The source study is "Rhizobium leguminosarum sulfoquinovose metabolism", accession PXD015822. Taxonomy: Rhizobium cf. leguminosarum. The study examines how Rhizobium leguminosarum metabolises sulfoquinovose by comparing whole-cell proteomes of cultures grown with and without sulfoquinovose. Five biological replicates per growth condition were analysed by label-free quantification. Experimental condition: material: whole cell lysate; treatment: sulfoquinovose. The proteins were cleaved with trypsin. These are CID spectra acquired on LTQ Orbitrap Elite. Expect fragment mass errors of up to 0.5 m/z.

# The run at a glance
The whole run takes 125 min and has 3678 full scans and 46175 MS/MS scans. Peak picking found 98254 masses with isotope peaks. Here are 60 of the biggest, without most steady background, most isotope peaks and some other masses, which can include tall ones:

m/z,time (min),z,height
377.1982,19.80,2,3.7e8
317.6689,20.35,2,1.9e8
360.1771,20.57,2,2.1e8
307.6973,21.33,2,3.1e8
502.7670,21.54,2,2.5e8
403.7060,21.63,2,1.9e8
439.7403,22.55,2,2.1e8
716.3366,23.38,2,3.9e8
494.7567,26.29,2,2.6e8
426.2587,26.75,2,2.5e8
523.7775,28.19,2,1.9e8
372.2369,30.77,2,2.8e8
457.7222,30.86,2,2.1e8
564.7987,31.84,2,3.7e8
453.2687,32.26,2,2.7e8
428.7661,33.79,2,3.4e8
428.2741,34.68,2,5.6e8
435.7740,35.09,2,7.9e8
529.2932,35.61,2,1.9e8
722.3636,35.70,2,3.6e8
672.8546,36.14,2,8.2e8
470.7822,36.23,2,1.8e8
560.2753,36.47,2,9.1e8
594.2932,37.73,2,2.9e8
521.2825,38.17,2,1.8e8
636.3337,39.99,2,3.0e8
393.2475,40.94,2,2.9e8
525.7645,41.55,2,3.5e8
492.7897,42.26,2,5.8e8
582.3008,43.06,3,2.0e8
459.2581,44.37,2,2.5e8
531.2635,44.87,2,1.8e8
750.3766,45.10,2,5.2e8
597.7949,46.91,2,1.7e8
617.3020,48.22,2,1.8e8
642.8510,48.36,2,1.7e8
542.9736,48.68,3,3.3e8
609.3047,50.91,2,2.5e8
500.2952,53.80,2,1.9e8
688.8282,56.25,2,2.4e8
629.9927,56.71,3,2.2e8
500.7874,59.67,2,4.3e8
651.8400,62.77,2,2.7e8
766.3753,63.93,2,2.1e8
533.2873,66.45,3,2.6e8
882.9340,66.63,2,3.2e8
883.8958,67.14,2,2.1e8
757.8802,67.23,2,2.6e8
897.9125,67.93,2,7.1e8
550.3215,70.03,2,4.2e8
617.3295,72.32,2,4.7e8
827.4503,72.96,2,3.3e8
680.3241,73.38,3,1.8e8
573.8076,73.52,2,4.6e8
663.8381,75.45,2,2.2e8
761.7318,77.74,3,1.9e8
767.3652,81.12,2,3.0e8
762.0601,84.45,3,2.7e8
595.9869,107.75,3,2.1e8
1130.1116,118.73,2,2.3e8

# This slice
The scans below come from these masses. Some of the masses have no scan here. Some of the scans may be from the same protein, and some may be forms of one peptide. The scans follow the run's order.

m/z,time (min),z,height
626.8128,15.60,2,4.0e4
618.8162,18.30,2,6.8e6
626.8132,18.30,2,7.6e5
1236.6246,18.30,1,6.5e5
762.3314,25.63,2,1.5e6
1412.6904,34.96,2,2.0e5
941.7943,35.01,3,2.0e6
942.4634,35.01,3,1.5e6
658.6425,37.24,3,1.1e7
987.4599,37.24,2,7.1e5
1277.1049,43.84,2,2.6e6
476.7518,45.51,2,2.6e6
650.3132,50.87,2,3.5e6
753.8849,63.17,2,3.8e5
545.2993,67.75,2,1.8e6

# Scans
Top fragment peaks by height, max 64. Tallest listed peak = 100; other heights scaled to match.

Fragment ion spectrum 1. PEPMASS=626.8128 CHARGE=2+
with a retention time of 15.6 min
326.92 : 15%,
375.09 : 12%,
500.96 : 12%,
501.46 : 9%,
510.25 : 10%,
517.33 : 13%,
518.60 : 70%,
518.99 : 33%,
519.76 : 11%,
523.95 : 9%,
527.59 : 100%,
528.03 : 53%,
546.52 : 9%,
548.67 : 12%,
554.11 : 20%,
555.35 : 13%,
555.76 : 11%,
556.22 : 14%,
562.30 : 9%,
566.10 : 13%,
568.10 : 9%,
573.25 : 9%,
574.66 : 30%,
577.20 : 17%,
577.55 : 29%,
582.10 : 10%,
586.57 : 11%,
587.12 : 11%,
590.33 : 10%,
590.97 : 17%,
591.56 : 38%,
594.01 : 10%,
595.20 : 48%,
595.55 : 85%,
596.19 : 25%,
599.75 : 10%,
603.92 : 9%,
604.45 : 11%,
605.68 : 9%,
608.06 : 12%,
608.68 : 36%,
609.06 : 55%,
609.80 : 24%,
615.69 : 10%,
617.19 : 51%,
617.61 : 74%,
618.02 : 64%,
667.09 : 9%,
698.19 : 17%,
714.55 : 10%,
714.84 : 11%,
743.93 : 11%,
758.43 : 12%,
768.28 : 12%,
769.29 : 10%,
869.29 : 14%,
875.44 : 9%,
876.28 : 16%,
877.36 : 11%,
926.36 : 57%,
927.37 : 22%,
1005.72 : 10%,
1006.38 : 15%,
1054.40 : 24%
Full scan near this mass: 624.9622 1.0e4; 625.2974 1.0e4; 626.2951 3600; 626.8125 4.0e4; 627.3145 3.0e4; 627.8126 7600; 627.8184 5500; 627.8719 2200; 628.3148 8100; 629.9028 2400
Ion assignments:
566.10 y5
667.09 y6
768.28 y7
869.29 y8
926.36 y9
1054.40 y10
527.59 y10 2+
617.61 precursor-H2O 2+
927.37 y9 iso1
Best hit: VVQGTTTM[+15.9949]QSGK
Confidence: 99%
Protein: LPS ABC transporter substrate-binding protein LptA (ELI19_00250, A0ABD7PL64, Rhizobium leguminosarum)

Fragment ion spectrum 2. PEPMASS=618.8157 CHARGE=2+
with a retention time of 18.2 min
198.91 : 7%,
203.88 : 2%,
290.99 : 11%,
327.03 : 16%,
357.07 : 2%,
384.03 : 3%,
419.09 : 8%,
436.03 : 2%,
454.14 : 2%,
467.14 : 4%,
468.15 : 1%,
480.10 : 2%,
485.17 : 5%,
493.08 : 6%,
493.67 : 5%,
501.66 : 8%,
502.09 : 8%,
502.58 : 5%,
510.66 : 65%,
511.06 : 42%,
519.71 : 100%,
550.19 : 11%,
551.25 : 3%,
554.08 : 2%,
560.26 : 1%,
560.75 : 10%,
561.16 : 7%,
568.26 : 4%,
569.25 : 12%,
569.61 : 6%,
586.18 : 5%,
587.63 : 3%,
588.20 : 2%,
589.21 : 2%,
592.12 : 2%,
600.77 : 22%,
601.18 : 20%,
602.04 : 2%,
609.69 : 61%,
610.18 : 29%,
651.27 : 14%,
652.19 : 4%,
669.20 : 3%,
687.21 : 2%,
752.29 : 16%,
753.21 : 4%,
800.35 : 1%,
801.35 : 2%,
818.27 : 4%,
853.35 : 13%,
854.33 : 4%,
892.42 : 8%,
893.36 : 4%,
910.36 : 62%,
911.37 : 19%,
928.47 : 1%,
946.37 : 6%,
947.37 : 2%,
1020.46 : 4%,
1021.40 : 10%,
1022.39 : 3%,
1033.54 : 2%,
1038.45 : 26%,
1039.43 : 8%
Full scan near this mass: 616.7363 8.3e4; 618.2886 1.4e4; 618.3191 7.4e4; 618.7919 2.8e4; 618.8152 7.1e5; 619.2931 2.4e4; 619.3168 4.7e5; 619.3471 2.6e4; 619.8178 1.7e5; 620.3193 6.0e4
Compared with scan 1, the neutral mass is about 15.99 Da lighter. Shifted by that mass: scan 1's y5 to 550.19, y6 to 651.27, y7 to 752.29, y8 to 853.35, y9 to 910.36.
Ion assignments:
290.99 y3
419.09 y4
550.19 y5
651.27 y6
752.29 y7
853.35 y8
910.36 y9
1038.45 y10
519.71 y10 2+
327.03 b3
384.03 b4
485.17 b5
586.18 b6
818.27 b8
946.37 b9
1033.54 b10
892.42 y9-H2O
1020.46 y10-H2O
1021.40 y10-NH3
510.66 y10-H2O 2+
467.14 b5-H2O
568.26 b6-H2O
669.20 b7-H2O
800.35 b8-H2O
801.35 b8-NH3
569.25 b6-NH3 or y11 2+
609.69 precursor-H2O 2+
551.25 y5 iso1
652.19 y6 iso1
753.21 y7 iso1
854.33 y8 iso1
911.37 y9 iso1
947.37 b9 iso1
1022.39 y10-NH3 iso1
1039.43 y10 iso1
Best hit: VVQGTTTMQSGK
Confidence: 99%
Protein: LPS ABC transporter substrate-binding protein LptA (ELI19_00250, A0ABD7PL64, Rhizobium leguminosarum)

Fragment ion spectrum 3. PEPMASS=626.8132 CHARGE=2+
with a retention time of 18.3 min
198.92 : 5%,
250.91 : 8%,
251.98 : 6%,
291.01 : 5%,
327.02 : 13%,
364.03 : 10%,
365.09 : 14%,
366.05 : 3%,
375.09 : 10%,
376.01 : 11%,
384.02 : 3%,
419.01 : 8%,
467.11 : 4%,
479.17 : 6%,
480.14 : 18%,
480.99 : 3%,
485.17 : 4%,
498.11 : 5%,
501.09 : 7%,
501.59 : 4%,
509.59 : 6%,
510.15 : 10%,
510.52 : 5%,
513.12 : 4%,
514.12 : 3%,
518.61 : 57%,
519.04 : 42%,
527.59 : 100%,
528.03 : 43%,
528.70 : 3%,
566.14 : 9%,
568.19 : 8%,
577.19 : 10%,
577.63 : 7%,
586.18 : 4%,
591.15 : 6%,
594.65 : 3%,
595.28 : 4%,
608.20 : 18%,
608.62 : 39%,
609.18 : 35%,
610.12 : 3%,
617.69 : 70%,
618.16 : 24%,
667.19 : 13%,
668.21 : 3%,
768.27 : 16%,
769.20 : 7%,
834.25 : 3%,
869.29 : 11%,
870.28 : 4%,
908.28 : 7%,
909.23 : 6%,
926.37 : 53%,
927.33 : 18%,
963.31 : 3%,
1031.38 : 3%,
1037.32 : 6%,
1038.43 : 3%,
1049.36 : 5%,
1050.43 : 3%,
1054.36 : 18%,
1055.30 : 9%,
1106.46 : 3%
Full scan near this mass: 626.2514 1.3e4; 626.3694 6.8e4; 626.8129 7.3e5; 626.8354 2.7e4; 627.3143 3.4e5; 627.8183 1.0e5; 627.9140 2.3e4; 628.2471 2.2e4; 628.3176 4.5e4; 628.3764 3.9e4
The same precursor as scan 1, but 3 min later. The peaks in common include scan 1's y5, y6, y7, y8, y9, y10 and y10 2+.
Ion assignments:
291.01 y3
419.01 y4
566.14 y5
667.19 y6
768.27 y7
869.29 y8
926.37 y9
1054.36 y10
527.59 y10 2+
577.19 y11 2+
198.92 b2
327.02 b3
485.17 b5
586.18 b6
834.25 b8
1049.36 b10
1106.46 b11
908.28 y9-H2O
1037.32 y10-NH3
518.61 y10-H2O 2+
467.11 b5-H2O
568.19 b6-H2O
1031.38 b10-H2O
617.69 precursor-H2O 2+
668.21 y6 iso1
769.20 y7 iso1
870.28 y8 iso1
927.33 y9 iso1
1038.43 y10-NH3 iso1
1050.43 b10 iso1
1055.30 y10 iso1
Best hit: VVQGTTTM[+15.9949]QSGK
Confidence: 99%
Protein: LPS ABC transporter substrate-binding protein LptA (ELI19_00250, A0ABD7PL64, Rhizobium leguminosarum)

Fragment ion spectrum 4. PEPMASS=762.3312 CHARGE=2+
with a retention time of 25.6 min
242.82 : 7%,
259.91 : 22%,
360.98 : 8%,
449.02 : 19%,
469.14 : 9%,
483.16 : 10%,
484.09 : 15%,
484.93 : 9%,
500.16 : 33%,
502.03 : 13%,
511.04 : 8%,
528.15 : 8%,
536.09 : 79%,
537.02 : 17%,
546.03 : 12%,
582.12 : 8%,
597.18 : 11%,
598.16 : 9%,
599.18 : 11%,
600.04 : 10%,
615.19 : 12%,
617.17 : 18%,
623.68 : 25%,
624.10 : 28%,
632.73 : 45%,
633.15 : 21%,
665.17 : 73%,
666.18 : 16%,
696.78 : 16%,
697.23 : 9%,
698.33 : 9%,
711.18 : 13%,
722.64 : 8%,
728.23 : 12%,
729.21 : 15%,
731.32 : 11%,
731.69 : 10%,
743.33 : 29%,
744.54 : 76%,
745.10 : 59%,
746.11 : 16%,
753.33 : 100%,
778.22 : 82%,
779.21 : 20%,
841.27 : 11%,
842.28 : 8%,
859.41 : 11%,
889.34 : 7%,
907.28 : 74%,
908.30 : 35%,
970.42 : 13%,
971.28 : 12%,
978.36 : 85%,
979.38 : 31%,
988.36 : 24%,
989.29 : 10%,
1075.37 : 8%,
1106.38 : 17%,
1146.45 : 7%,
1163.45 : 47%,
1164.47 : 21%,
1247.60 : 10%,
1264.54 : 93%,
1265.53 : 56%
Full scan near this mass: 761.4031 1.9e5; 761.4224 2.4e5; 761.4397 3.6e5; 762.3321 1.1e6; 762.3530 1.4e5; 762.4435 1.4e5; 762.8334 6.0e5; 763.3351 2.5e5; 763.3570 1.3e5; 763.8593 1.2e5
Ion assignments:
449.02 y4
536.09 y5
665.17 y6
778.22 y7
907.28 y8
978.36 y9
1106.38 y10
1163.45 y11
582.12 y11 2+
1264.54 y12
632.73 y12 2+
696.78 y13 2+
259.91 b2
360.98 b3
546.03 b5
617.17 b6
859.41 b8
988.36 b9
1075.37 b10
889.34 y8-H2O
1146.45 y11-NH3
242.82 b2-NH3
528.15 b5-H2O
599.18 b6-H2O
728.23 b7-H2O
729.21 b7-NH3
841.27 b8-H2O
970.42 b9-H2O
753.33 precursor-H2O 2+
537.02 y5 iso1
666.18 y6 iso1
779.21 y7 iso1
908.30 y8 iso1
979.38 y9 iso1
989.29 b9 iso1
1164.47 y11 iso1
1265.53 y12 iso1
Best hit: MQTGQAELESC[+57.0215]GGR
Confidence: 99%
Protein: LPS ABC transporter substrate-binding protein LptA (ELI19_00250, A0ABD7PL64, Rhizobium leguminosarum)

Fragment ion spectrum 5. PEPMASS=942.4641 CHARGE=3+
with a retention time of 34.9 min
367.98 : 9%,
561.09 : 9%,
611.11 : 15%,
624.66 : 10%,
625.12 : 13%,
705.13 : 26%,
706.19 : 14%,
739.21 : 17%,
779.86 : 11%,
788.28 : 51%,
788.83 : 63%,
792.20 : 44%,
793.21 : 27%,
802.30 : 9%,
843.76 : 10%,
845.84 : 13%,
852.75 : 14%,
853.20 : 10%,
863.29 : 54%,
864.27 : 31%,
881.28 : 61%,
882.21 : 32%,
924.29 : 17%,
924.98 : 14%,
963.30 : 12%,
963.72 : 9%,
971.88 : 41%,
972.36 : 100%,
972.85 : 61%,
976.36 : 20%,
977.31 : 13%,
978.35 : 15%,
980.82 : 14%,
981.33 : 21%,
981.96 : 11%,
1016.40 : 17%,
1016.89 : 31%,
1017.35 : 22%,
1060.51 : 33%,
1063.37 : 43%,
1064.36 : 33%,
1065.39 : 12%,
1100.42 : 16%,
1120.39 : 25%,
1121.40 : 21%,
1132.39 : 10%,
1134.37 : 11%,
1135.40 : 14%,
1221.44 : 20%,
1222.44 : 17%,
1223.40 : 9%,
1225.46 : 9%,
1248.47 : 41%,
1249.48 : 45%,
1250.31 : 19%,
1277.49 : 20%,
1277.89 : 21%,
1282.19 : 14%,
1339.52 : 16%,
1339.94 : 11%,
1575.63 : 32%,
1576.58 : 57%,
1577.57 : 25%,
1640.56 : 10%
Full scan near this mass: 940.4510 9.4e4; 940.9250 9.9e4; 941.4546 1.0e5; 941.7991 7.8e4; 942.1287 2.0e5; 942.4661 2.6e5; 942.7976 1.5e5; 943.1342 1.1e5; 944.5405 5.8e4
Ion assignments:
561.09 y5
705.13 y7
792.20 y8
863.29 y9
976.36 y10
1063.37 y11
1134.37 y12
1221.44 y13
1576.58 y16
788.83 y16 2+
852.75 y17 2+
924.29 y19 2+
972.36 y20 2+
1100.42 y23 2+
1277.89 y27 2+
625.12 b7
978.35 b11
1120.39 b13
1248.47 b14
624.66 b14 2+
802.30 b17 2+
845.84 b18 2+
924.98 b20 2+
981.33 b21 2+
1016.89 b22 2+
1060.51 b23 2+
1132.39 b25 2+
1225.46 b27 2+
1282.19 b28 2+
1339.52 b29 2+
779.86 y16-H2O 2+
843.76 y17-H2O 2+
963.30 y20-H2O 2+
881.28 b10 or b19 2+
706.19 y7 iso1
793.21 y8 iso1
864.27 y9 iso1
977.31 y10 iso1
1064.36 y11 iso1
1121.40 b13 iso1
1222.44 y13 iso1
1577.57 y16 iso1
Best hit: AAKPAADGAQPAAQPEQ[+0.9840]SASLASGSADIDK picked at isotope +1
Confidence: 50%
Not ruled out: AAKPAADGAQ[+0.9840]PAAQPEQSASLASGSADIDK picked at isotope +1 - 20%; AAKPAADGAQPAAQ[+0.9840]PEQSASLASGSADIDK picked at isotope +1 - 15%
Protein: LPS ABC transporter substrate-binding protein LptA (ELI19_00250, A0ABD7PL64, Rhizobium leguminosarum)

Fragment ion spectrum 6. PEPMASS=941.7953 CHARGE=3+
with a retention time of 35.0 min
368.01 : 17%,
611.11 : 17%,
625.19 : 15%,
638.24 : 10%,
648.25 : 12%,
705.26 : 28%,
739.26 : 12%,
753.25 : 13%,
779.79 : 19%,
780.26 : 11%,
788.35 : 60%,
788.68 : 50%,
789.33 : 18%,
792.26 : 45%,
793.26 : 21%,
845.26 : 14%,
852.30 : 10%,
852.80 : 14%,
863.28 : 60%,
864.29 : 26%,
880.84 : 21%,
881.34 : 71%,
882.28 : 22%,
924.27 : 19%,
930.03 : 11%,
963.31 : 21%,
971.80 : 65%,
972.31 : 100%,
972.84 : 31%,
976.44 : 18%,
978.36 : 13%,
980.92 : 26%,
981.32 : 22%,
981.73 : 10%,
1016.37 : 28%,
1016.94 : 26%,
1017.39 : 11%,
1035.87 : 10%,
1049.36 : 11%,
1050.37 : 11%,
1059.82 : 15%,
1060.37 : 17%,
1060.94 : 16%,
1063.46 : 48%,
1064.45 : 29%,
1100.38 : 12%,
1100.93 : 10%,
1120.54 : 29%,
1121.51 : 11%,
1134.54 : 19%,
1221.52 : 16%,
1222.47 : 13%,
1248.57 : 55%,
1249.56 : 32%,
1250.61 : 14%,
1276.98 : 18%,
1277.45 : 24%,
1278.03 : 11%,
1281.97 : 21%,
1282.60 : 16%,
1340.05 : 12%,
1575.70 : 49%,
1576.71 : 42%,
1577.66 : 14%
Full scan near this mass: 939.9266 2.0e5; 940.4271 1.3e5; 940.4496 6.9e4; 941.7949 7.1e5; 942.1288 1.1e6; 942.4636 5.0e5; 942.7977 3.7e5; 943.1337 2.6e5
Ion assignments:
648.25 y6
705.26 y7
792.26 y8
863.28 y9
976.44 y10
1063.46 y11
1134.54 y12
1221.52 y13
1575.70 y16
788.35 y16 2+
852.80 y17 2+
972.31 y20 2+
1035.87 y21 2+
1100.38 y23 2+
1277.45 y27 2+
625.19 b7
753.25 b9
881.34 b10
978.36 b11
1049.36 b12
1120.54 b13
1248.57 b14
880.84 b19 2+
924.27 b20 2+
980.92 b21 2+
1016.37 b22 2+
1059.82 b23 2+
845.26 b18 2+ or y9-H2O
793.26 y8 iso1
864.29 y9 iso1
882.28 b10 iso1
1064.45 y11 iso1
1121.51 b13 iso1
1222.47 y13 iso1
1249.56 b14 iso1
1576.71 y16 iso1
Best hit: AAKPAADGAQPAAQPEQSASLASGSADIDK
Confidence: 99%
Protein: LPS ABC transporter substrate-binding protein LptA (ELI19_00250, A0ABD7PL64, Rhizobium leguminosarum)

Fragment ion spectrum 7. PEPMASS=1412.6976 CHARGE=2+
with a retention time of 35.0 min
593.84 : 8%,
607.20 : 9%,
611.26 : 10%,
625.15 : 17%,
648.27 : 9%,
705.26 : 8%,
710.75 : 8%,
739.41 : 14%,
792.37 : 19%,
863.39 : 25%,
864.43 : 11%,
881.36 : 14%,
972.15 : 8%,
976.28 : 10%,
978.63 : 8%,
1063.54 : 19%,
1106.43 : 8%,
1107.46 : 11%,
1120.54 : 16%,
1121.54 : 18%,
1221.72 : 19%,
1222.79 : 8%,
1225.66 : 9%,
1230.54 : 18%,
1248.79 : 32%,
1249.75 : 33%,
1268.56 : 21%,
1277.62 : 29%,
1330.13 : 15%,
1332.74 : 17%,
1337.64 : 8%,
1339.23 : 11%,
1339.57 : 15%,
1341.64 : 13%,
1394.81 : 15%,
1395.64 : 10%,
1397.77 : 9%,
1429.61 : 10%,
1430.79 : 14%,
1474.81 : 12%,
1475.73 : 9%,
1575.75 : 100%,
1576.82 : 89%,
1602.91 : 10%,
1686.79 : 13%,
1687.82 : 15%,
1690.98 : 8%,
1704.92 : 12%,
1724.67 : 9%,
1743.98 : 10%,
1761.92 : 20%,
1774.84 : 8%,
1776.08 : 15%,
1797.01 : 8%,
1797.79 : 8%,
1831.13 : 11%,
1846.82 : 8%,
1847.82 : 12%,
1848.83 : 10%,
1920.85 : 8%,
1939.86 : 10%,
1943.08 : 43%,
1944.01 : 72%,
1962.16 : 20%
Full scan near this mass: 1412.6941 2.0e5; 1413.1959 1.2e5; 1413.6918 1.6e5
Relative to scan 6, this peptide measures about 1.02 Da heavier. Recurring here: scan 6's b14, y6, y7, y8, y9, y11, y13 and y27 2+.
Ion assignments:
648.27 y6
705.26 y7
792.37 y8
863.39 y9
1063.54 y11
1221.72 y13
1576.82 y16
1704.92 y17
1776.08 y18
1846.82 y19
1944.01 y20
1277.62 y27 2+
1341.64 y28 2+
881.36 b10
978.63 b11
1120.54 b13
1248.79 b14
1474.81 b16
1690.98 b18
1761.92 b19
1962.16 b21
1225.66 b27 2+
1686.79 y17-H2O
1687.82 y17-NH3
607.20 b7-H2O
1230.54 b14-H2O
1743.98 b19-H2O
1332.74 y14-H2O or y28-H2O 2+
1222.79 y13 iso1
1475.73 b16 iso1
Best hit: AAKPAADGAQPAAQPEQ[+0.9840]SASLASGSADIDK
Confidence: 60%
Not ruled out: AAKPAADGAQPAAQ[+0.9840]PEQSASLASGSADIDK - 25%
Protein: LPS ABC transporter substrate-binding protein LptA (ELI19_00250, A0ABD7PL64, Rhizobium leguminosarum)

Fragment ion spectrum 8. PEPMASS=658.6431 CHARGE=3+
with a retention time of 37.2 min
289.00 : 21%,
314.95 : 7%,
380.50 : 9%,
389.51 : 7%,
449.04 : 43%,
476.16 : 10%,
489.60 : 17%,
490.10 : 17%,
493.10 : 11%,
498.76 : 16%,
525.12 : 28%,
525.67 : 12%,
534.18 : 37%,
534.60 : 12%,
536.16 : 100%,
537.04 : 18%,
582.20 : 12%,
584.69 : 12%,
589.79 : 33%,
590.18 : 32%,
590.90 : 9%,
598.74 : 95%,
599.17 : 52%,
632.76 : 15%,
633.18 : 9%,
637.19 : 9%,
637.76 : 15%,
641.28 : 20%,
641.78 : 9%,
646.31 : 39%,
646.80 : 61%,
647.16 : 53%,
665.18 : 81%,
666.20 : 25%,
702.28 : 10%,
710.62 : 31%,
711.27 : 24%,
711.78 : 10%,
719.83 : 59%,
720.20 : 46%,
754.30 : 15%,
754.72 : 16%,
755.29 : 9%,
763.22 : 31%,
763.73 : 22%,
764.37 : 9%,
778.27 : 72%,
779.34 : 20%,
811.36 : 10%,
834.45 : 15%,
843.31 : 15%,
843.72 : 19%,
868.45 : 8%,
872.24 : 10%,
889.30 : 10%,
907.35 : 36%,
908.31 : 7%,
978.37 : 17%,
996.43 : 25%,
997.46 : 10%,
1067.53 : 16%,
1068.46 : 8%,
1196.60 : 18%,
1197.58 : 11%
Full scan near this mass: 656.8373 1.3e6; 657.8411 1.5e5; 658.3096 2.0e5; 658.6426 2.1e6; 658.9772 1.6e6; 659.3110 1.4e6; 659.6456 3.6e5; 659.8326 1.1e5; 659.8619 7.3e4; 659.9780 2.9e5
Relative to scan 4, this peptide measures about 450.26 Da heavier. Shared peaks include scan 4's y4, y5, y6, y7, y8, y9 and y12 2+. Moved by the same mass: scan 4's b3 to 811.36 (b7 here), b5 to 996.43 (b9 here), b6 to 1067.53 (b10 here).
Ion assignments:
289.00 y3
449.04 y4
536.16 y5
665.18 y6
778.27 y7
389.51 y7 2+
907.35 y8
978.37 y9
632.76 y12 2+
811.36 b7
868.45 b8
996.43 b9
498.76 b9 2+
1067.53 b10
534.18 b10 2+
1196.60 b11
598.74 b11 2+
719.83 b13 2+
763.22 b14 2+
843.31 b15 2+
889.30 y8-H2O
589.79 b11-H2O 2+
646.31 b12-H2O 2+
834.45 b15-H2O 2+
489.60 y9 2+ or b9-H2O 2+
582.20 b5 or y11 2+
537.04 y5 iso1
666.20 y6 iso1
779.34 y7 iso1
908.31 y8 iso1
997.46 b9 iso1
1068.46 b10 iso1
1197.58 b11 iso1
Best hit: LTVHMQTGQAELESC[+57.0215]GGR
Confidence: 99%
Protein: LPS ABC transporter substrate-binding protein LptA (ELI19_00250, A0ABD7PL64, Rhizobium leguminosarum)

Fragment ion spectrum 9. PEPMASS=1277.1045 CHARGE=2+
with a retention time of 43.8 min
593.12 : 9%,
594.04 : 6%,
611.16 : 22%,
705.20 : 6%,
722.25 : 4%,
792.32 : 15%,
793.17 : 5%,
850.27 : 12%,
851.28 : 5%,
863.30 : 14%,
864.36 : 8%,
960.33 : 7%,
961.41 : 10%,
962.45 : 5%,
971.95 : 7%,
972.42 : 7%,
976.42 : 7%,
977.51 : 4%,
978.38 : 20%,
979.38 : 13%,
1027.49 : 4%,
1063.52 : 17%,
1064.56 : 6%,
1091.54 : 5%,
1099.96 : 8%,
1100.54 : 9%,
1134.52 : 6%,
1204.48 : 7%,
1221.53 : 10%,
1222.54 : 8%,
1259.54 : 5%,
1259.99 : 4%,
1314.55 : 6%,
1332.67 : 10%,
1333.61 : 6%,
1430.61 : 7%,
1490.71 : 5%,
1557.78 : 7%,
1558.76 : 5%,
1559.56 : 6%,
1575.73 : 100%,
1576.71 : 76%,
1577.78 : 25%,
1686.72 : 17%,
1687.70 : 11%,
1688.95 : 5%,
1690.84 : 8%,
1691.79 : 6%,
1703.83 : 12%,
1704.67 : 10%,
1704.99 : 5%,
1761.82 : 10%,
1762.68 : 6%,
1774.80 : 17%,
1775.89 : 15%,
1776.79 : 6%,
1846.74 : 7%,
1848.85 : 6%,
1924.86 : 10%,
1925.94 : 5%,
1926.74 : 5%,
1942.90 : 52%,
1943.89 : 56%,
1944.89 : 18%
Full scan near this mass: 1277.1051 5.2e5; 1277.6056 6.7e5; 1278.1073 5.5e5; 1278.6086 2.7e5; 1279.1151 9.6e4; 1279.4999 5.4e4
Relative to scan 6, the neutral mass is about 270.17 Da lighter. Shared peaks include that scan's y9, y10, y11, y12, y13, y16, y20 2+ and y23 2+. Moved by the same mass: that scan's b10 to 611.16 (b7 here), b13 to 850.27 (b10 here), b14 to 978.38 (b11 here).
Ion assignments:
705.20 y7
792.32 y8
863.30 y9
976.42 y10
1063.52 y11
1134.52 y12
1221.53 y13
1575.73 y16
1703.83 y17
1774.80 y18
1942.90 y20
971.95 y20 2+
1099.96 y23 2+
611.16 b7
850.27 b10
978.38 b11
1332.67 b14
1490.71 b16
1690.84 b18
1761.82 b19
1848.85 b20
1557.78 y16-H2O
1686.72 y17-NH3
1924.86 y20-H2O
593.12 b7-H2O
960.33 b11-H2O
961.41 b11-NH3
1314.55 b14-H2O
1559.56 b17-H2O
793.17 y8 iso1
851.28 b10 iso1
864.36 y9 iso1
962.45 b11-NH3 iso1
977.51 y10 iso1
979.38 b11 iso1
1064.56 y11 iso1
1222.54 y13 iso1
1333.61 b14 iso1
1576.71 y16 iso1
1687.70 y17-NH3 iso1
1691.79 b18 iso1
1704.67 y17 iso1
1762.68 b19 iso1
1775.89 y18 iso1
1943.89 y20 iso1
Best hit: PAADGAQPAAQPEQSASLASGSADIDK
Confidence: 99%
Protein: LPS ABC transporter substrate-binding protein LptA (ELI19_00250, A0ABD7PL64, Rhizobium leguminosarum)

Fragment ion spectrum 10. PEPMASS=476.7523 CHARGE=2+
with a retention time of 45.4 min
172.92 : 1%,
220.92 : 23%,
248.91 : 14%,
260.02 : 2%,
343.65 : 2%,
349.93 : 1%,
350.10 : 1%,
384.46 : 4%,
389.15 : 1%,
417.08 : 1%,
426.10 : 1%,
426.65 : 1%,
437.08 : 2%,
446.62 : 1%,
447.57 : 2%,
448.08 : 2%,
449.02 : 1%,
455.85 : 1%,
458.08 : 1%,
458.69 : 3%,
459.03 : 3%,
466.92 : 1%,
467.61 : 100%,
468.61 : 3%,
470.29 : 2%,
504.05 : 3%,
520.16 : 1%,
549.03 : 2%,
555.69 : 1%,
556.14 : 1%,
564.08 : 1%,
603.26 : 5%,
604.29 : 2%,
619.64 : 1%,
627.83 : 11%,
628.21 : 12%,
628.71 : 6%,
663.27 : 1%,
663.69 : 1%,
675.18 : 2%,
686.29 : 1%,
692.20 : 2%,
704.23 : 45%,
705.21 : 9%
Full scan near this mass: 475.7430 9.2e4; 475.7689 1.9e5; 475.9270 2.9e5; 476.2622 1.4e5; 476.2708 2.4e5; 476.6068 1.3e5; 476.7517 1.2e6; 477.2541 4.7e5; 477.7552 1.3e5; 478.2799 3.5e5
Ion assignments:
504.05 y4
603.26 y5
704.23 y6
248.91 b2
220.92 a2
467.61 precursor-H2O 2+
604.29 y5 iso1
705.21 y6 iso1
Best hit: TFTVDELK
Confidence: 99%
Protein: DUF2059 domain-containing protein (ELI19_11200, A0ABD7PRI3, Rhizobium leguminosarum)

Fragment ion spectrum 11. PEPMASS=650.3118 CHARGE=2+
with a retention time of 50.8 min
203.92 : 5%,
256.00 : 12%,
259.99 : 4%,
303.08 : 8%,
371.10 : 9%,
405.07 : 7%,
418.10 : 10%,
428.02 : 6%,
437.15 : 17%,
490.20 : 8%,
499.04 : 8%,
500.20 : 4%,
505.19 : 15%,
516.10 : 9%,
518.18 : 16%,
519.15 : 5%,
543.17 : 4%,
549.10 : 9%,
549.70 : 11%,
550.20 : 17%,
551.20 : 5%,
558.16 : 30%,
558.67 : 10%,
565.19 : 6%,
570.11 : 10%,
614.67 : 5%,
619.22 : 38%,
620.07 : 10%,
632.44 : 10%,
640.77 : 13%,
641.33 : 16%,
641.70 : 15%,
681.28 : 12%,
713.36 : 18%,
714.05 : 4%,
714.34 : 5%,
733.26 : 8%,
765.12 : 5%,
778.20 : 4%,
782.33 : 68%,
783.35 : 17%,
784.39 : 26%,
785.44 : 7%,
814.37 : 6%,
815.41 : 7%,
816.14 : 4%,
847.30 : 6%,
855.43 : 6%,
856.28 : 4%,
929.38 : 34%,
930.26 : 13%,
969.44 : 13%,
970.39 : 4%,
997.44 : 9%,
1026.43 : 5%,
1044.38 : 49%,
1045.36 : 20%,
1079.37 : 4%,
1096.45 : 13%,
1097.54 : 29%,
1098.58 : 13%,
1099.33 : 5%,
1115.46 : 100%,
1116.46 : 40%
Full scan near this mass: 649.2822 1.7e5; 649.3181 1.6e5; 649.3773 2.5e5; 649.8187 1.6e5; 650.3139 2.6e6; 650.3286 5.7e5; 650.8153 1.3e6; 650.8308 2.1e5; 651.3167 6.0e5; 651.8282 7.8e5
Ion assignments:
303.08 y3
418.10 y4
505.19 y5
619.22 y6
782.33 y7
929.38 y8
1044.38 y9
1115.46 y10
558.16 y10 2+
614.67 y11 2+
256.00 b3
371.10 b4
518.18 b5
681.28 b6
997.44 b9
1096.45 b10
1026.43 y9-H2O
778.20 b7-NH3
1079.37 b10-NH3
490.20 a5
641.33 precursor-H2O 2+
519.15 b5 iso1
620.07 y6 iso1
783.35 y7 iso1
930.26 y8 iso1
1045.36 y9 iso1
1116.46 y10 iso1
Best hit: AIADFYNSDVGK
Confidence: 99%
Protein: DUF2059 domain-containing protein (ELI19_11200, A0ABD7PRI3, Rhizobium leguminosarum)

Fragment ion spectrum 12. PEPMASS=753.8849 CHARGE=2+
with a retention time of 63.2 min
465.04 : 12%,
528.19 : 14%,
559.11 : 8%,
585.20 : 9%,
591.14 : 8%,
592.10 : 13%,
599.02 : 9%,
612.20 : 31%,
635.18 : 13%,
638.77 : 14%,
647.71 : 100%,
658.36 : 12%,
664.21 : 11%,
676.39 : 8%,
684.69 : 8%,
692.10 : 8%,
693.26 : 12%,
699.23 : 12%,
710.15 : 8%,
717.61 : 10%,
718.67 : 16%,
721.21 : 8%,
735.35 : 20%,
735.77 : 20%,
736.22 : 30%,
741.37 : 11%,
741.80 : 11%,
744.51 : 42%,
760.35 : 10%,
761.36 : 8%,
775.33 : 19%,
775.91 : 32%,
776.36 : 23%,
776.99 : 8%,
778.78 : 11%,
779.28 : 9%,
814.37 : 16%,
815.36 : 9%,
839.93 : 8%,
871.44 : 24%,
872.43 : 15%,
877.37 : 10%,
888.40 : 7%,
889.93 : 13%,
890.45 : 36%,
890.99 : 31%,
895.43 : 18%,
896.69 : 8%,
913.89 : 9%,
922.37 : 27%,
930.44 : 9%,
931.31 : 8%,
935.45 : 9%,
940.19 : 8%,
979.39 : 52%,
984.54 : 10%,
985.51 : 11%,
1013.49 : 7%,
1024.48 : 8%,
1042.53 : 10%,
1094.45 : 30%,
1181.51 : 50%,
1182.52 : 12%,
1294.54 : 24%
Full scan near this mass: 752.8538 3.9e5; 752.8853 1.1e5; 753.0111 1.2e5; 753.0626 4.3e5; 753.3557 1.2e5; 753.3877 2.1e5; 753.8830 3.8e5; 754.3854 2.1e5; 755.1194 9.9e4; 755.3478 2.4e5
Ion assignments:
465.04 y4
612.20 y5
922.37 y8
979.39 y9
1094.45 y10
1181.51 y11
591.14 y11 2+
1294.54 y12
647.71 y12 2+
528.19 b5
585.20 b6
895.43 b9
1042.53 b10
693.26 y6-H2O
664.21 b7-H2O
779.28 b8-NH3
877.37 b9-H2O
1024.48 b10-H2O
744.51 precursor-H2O 2+
Best hit: VILSDGPNVFTGC[+57.0215]K
Confidence: 99%
Protein: LPS ABC transporter substrate-binding protein LptA (ELI19_00250, A0ABD7PL64, Rhizobium leguminosarum)

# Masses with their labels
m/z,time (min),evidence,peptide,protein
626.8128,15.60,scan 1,VVQGTTTM[+15.9949]QSGK,LPS ABC transporter substrate-binding protein LptA (A0ABD7PL64)
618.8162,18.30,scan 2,VVQGTTTMQSGK,LPS ABC transporter substrate-binding protein LptA (A0ABD7PL64)
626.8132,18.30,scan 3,VVQGTTTM[+15.9949]QSGK,LPS ABC transporter substrate-binding protein LptA (A0ABD7PL64)
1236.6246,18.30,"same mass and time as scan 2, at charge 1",VVQGTTTMQSGK,LPS ABC transporter substrate-binding protein LptA (A0ABD7PL64)
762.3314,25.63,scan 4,MQTGQAELESC[+57.0215]GGR,LPS ABC transporter substrate-binding protein LptA (A0ABD7PL64)
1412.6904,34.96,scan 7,AAKPAADGAQPAAQPEQ[+0.9840]SASLASGSADIDK (uncertain),LPS ABC transporter substrate-binding protein LptA (A0ABD7PL64)
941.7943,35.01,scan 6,AAKPAADGAQPAAQPEQSASLASGSADIDK,LPS ABC transporter substrate-binding protein LptA (A0ABD7PL64)
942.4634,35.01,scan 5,AAKPAADGAQPAAQPEQ[+0.9840]SASLASGSADIDK picked at isotope +1 (uncertain),LPS ABC transporter substrate-binding protein LptA (A0ABD7PL64)
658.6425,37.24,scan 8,LTVHMQTGQAELESC[+57.0215]GGR,LPS ABC transporter substrate-binding protein LptA (A0ABD7PL64)
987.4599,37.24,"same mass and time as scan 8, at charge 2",LTVHMQTGQAELESC[+57.0215]GGR,LPS ABC transporter substrate-binding protein LptA (A0ABD7PL64)
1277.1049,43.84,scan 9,PAADGAQPAAQPEQSASLASGSADIDK,LPS ABC transporter substrate-binding protein LptA (A0ABD7PL64)
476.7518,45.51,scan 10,TFTVDELK,DUF2059 domain-containing protein (A0ABD7PRI3)
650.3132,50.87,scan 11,AIADFYNSDVGK,DUF2059 domain-containing protein (A0ABD7PRI3)
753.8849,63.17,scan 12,VILSDGPNVFTGC[+57.0215]K,LPS ABC transporter substrate-binding protein LptA (A0ABD7PL64)
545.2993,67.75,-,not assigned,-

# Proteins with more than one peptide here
- Scans 1, 2, 3, 4, 5, 6, 7, 8, 9 and 12: 6 peptides of LPS ABC transporter substrate-binding protein LptA (ELI19_00250, A0ABD7PL64, Rhizobium leguminosarum). These scans cover residues 74-85, 94-123 and 163-194 of its 213 residues.
- Scans 10 and 11: 2 peptides of DUF2059 domain-containing protein (ELI19_11200, A0ABD7PRI3, Rhizobium leguminosarum). These scans cover residues 107-126 of its 189 residues.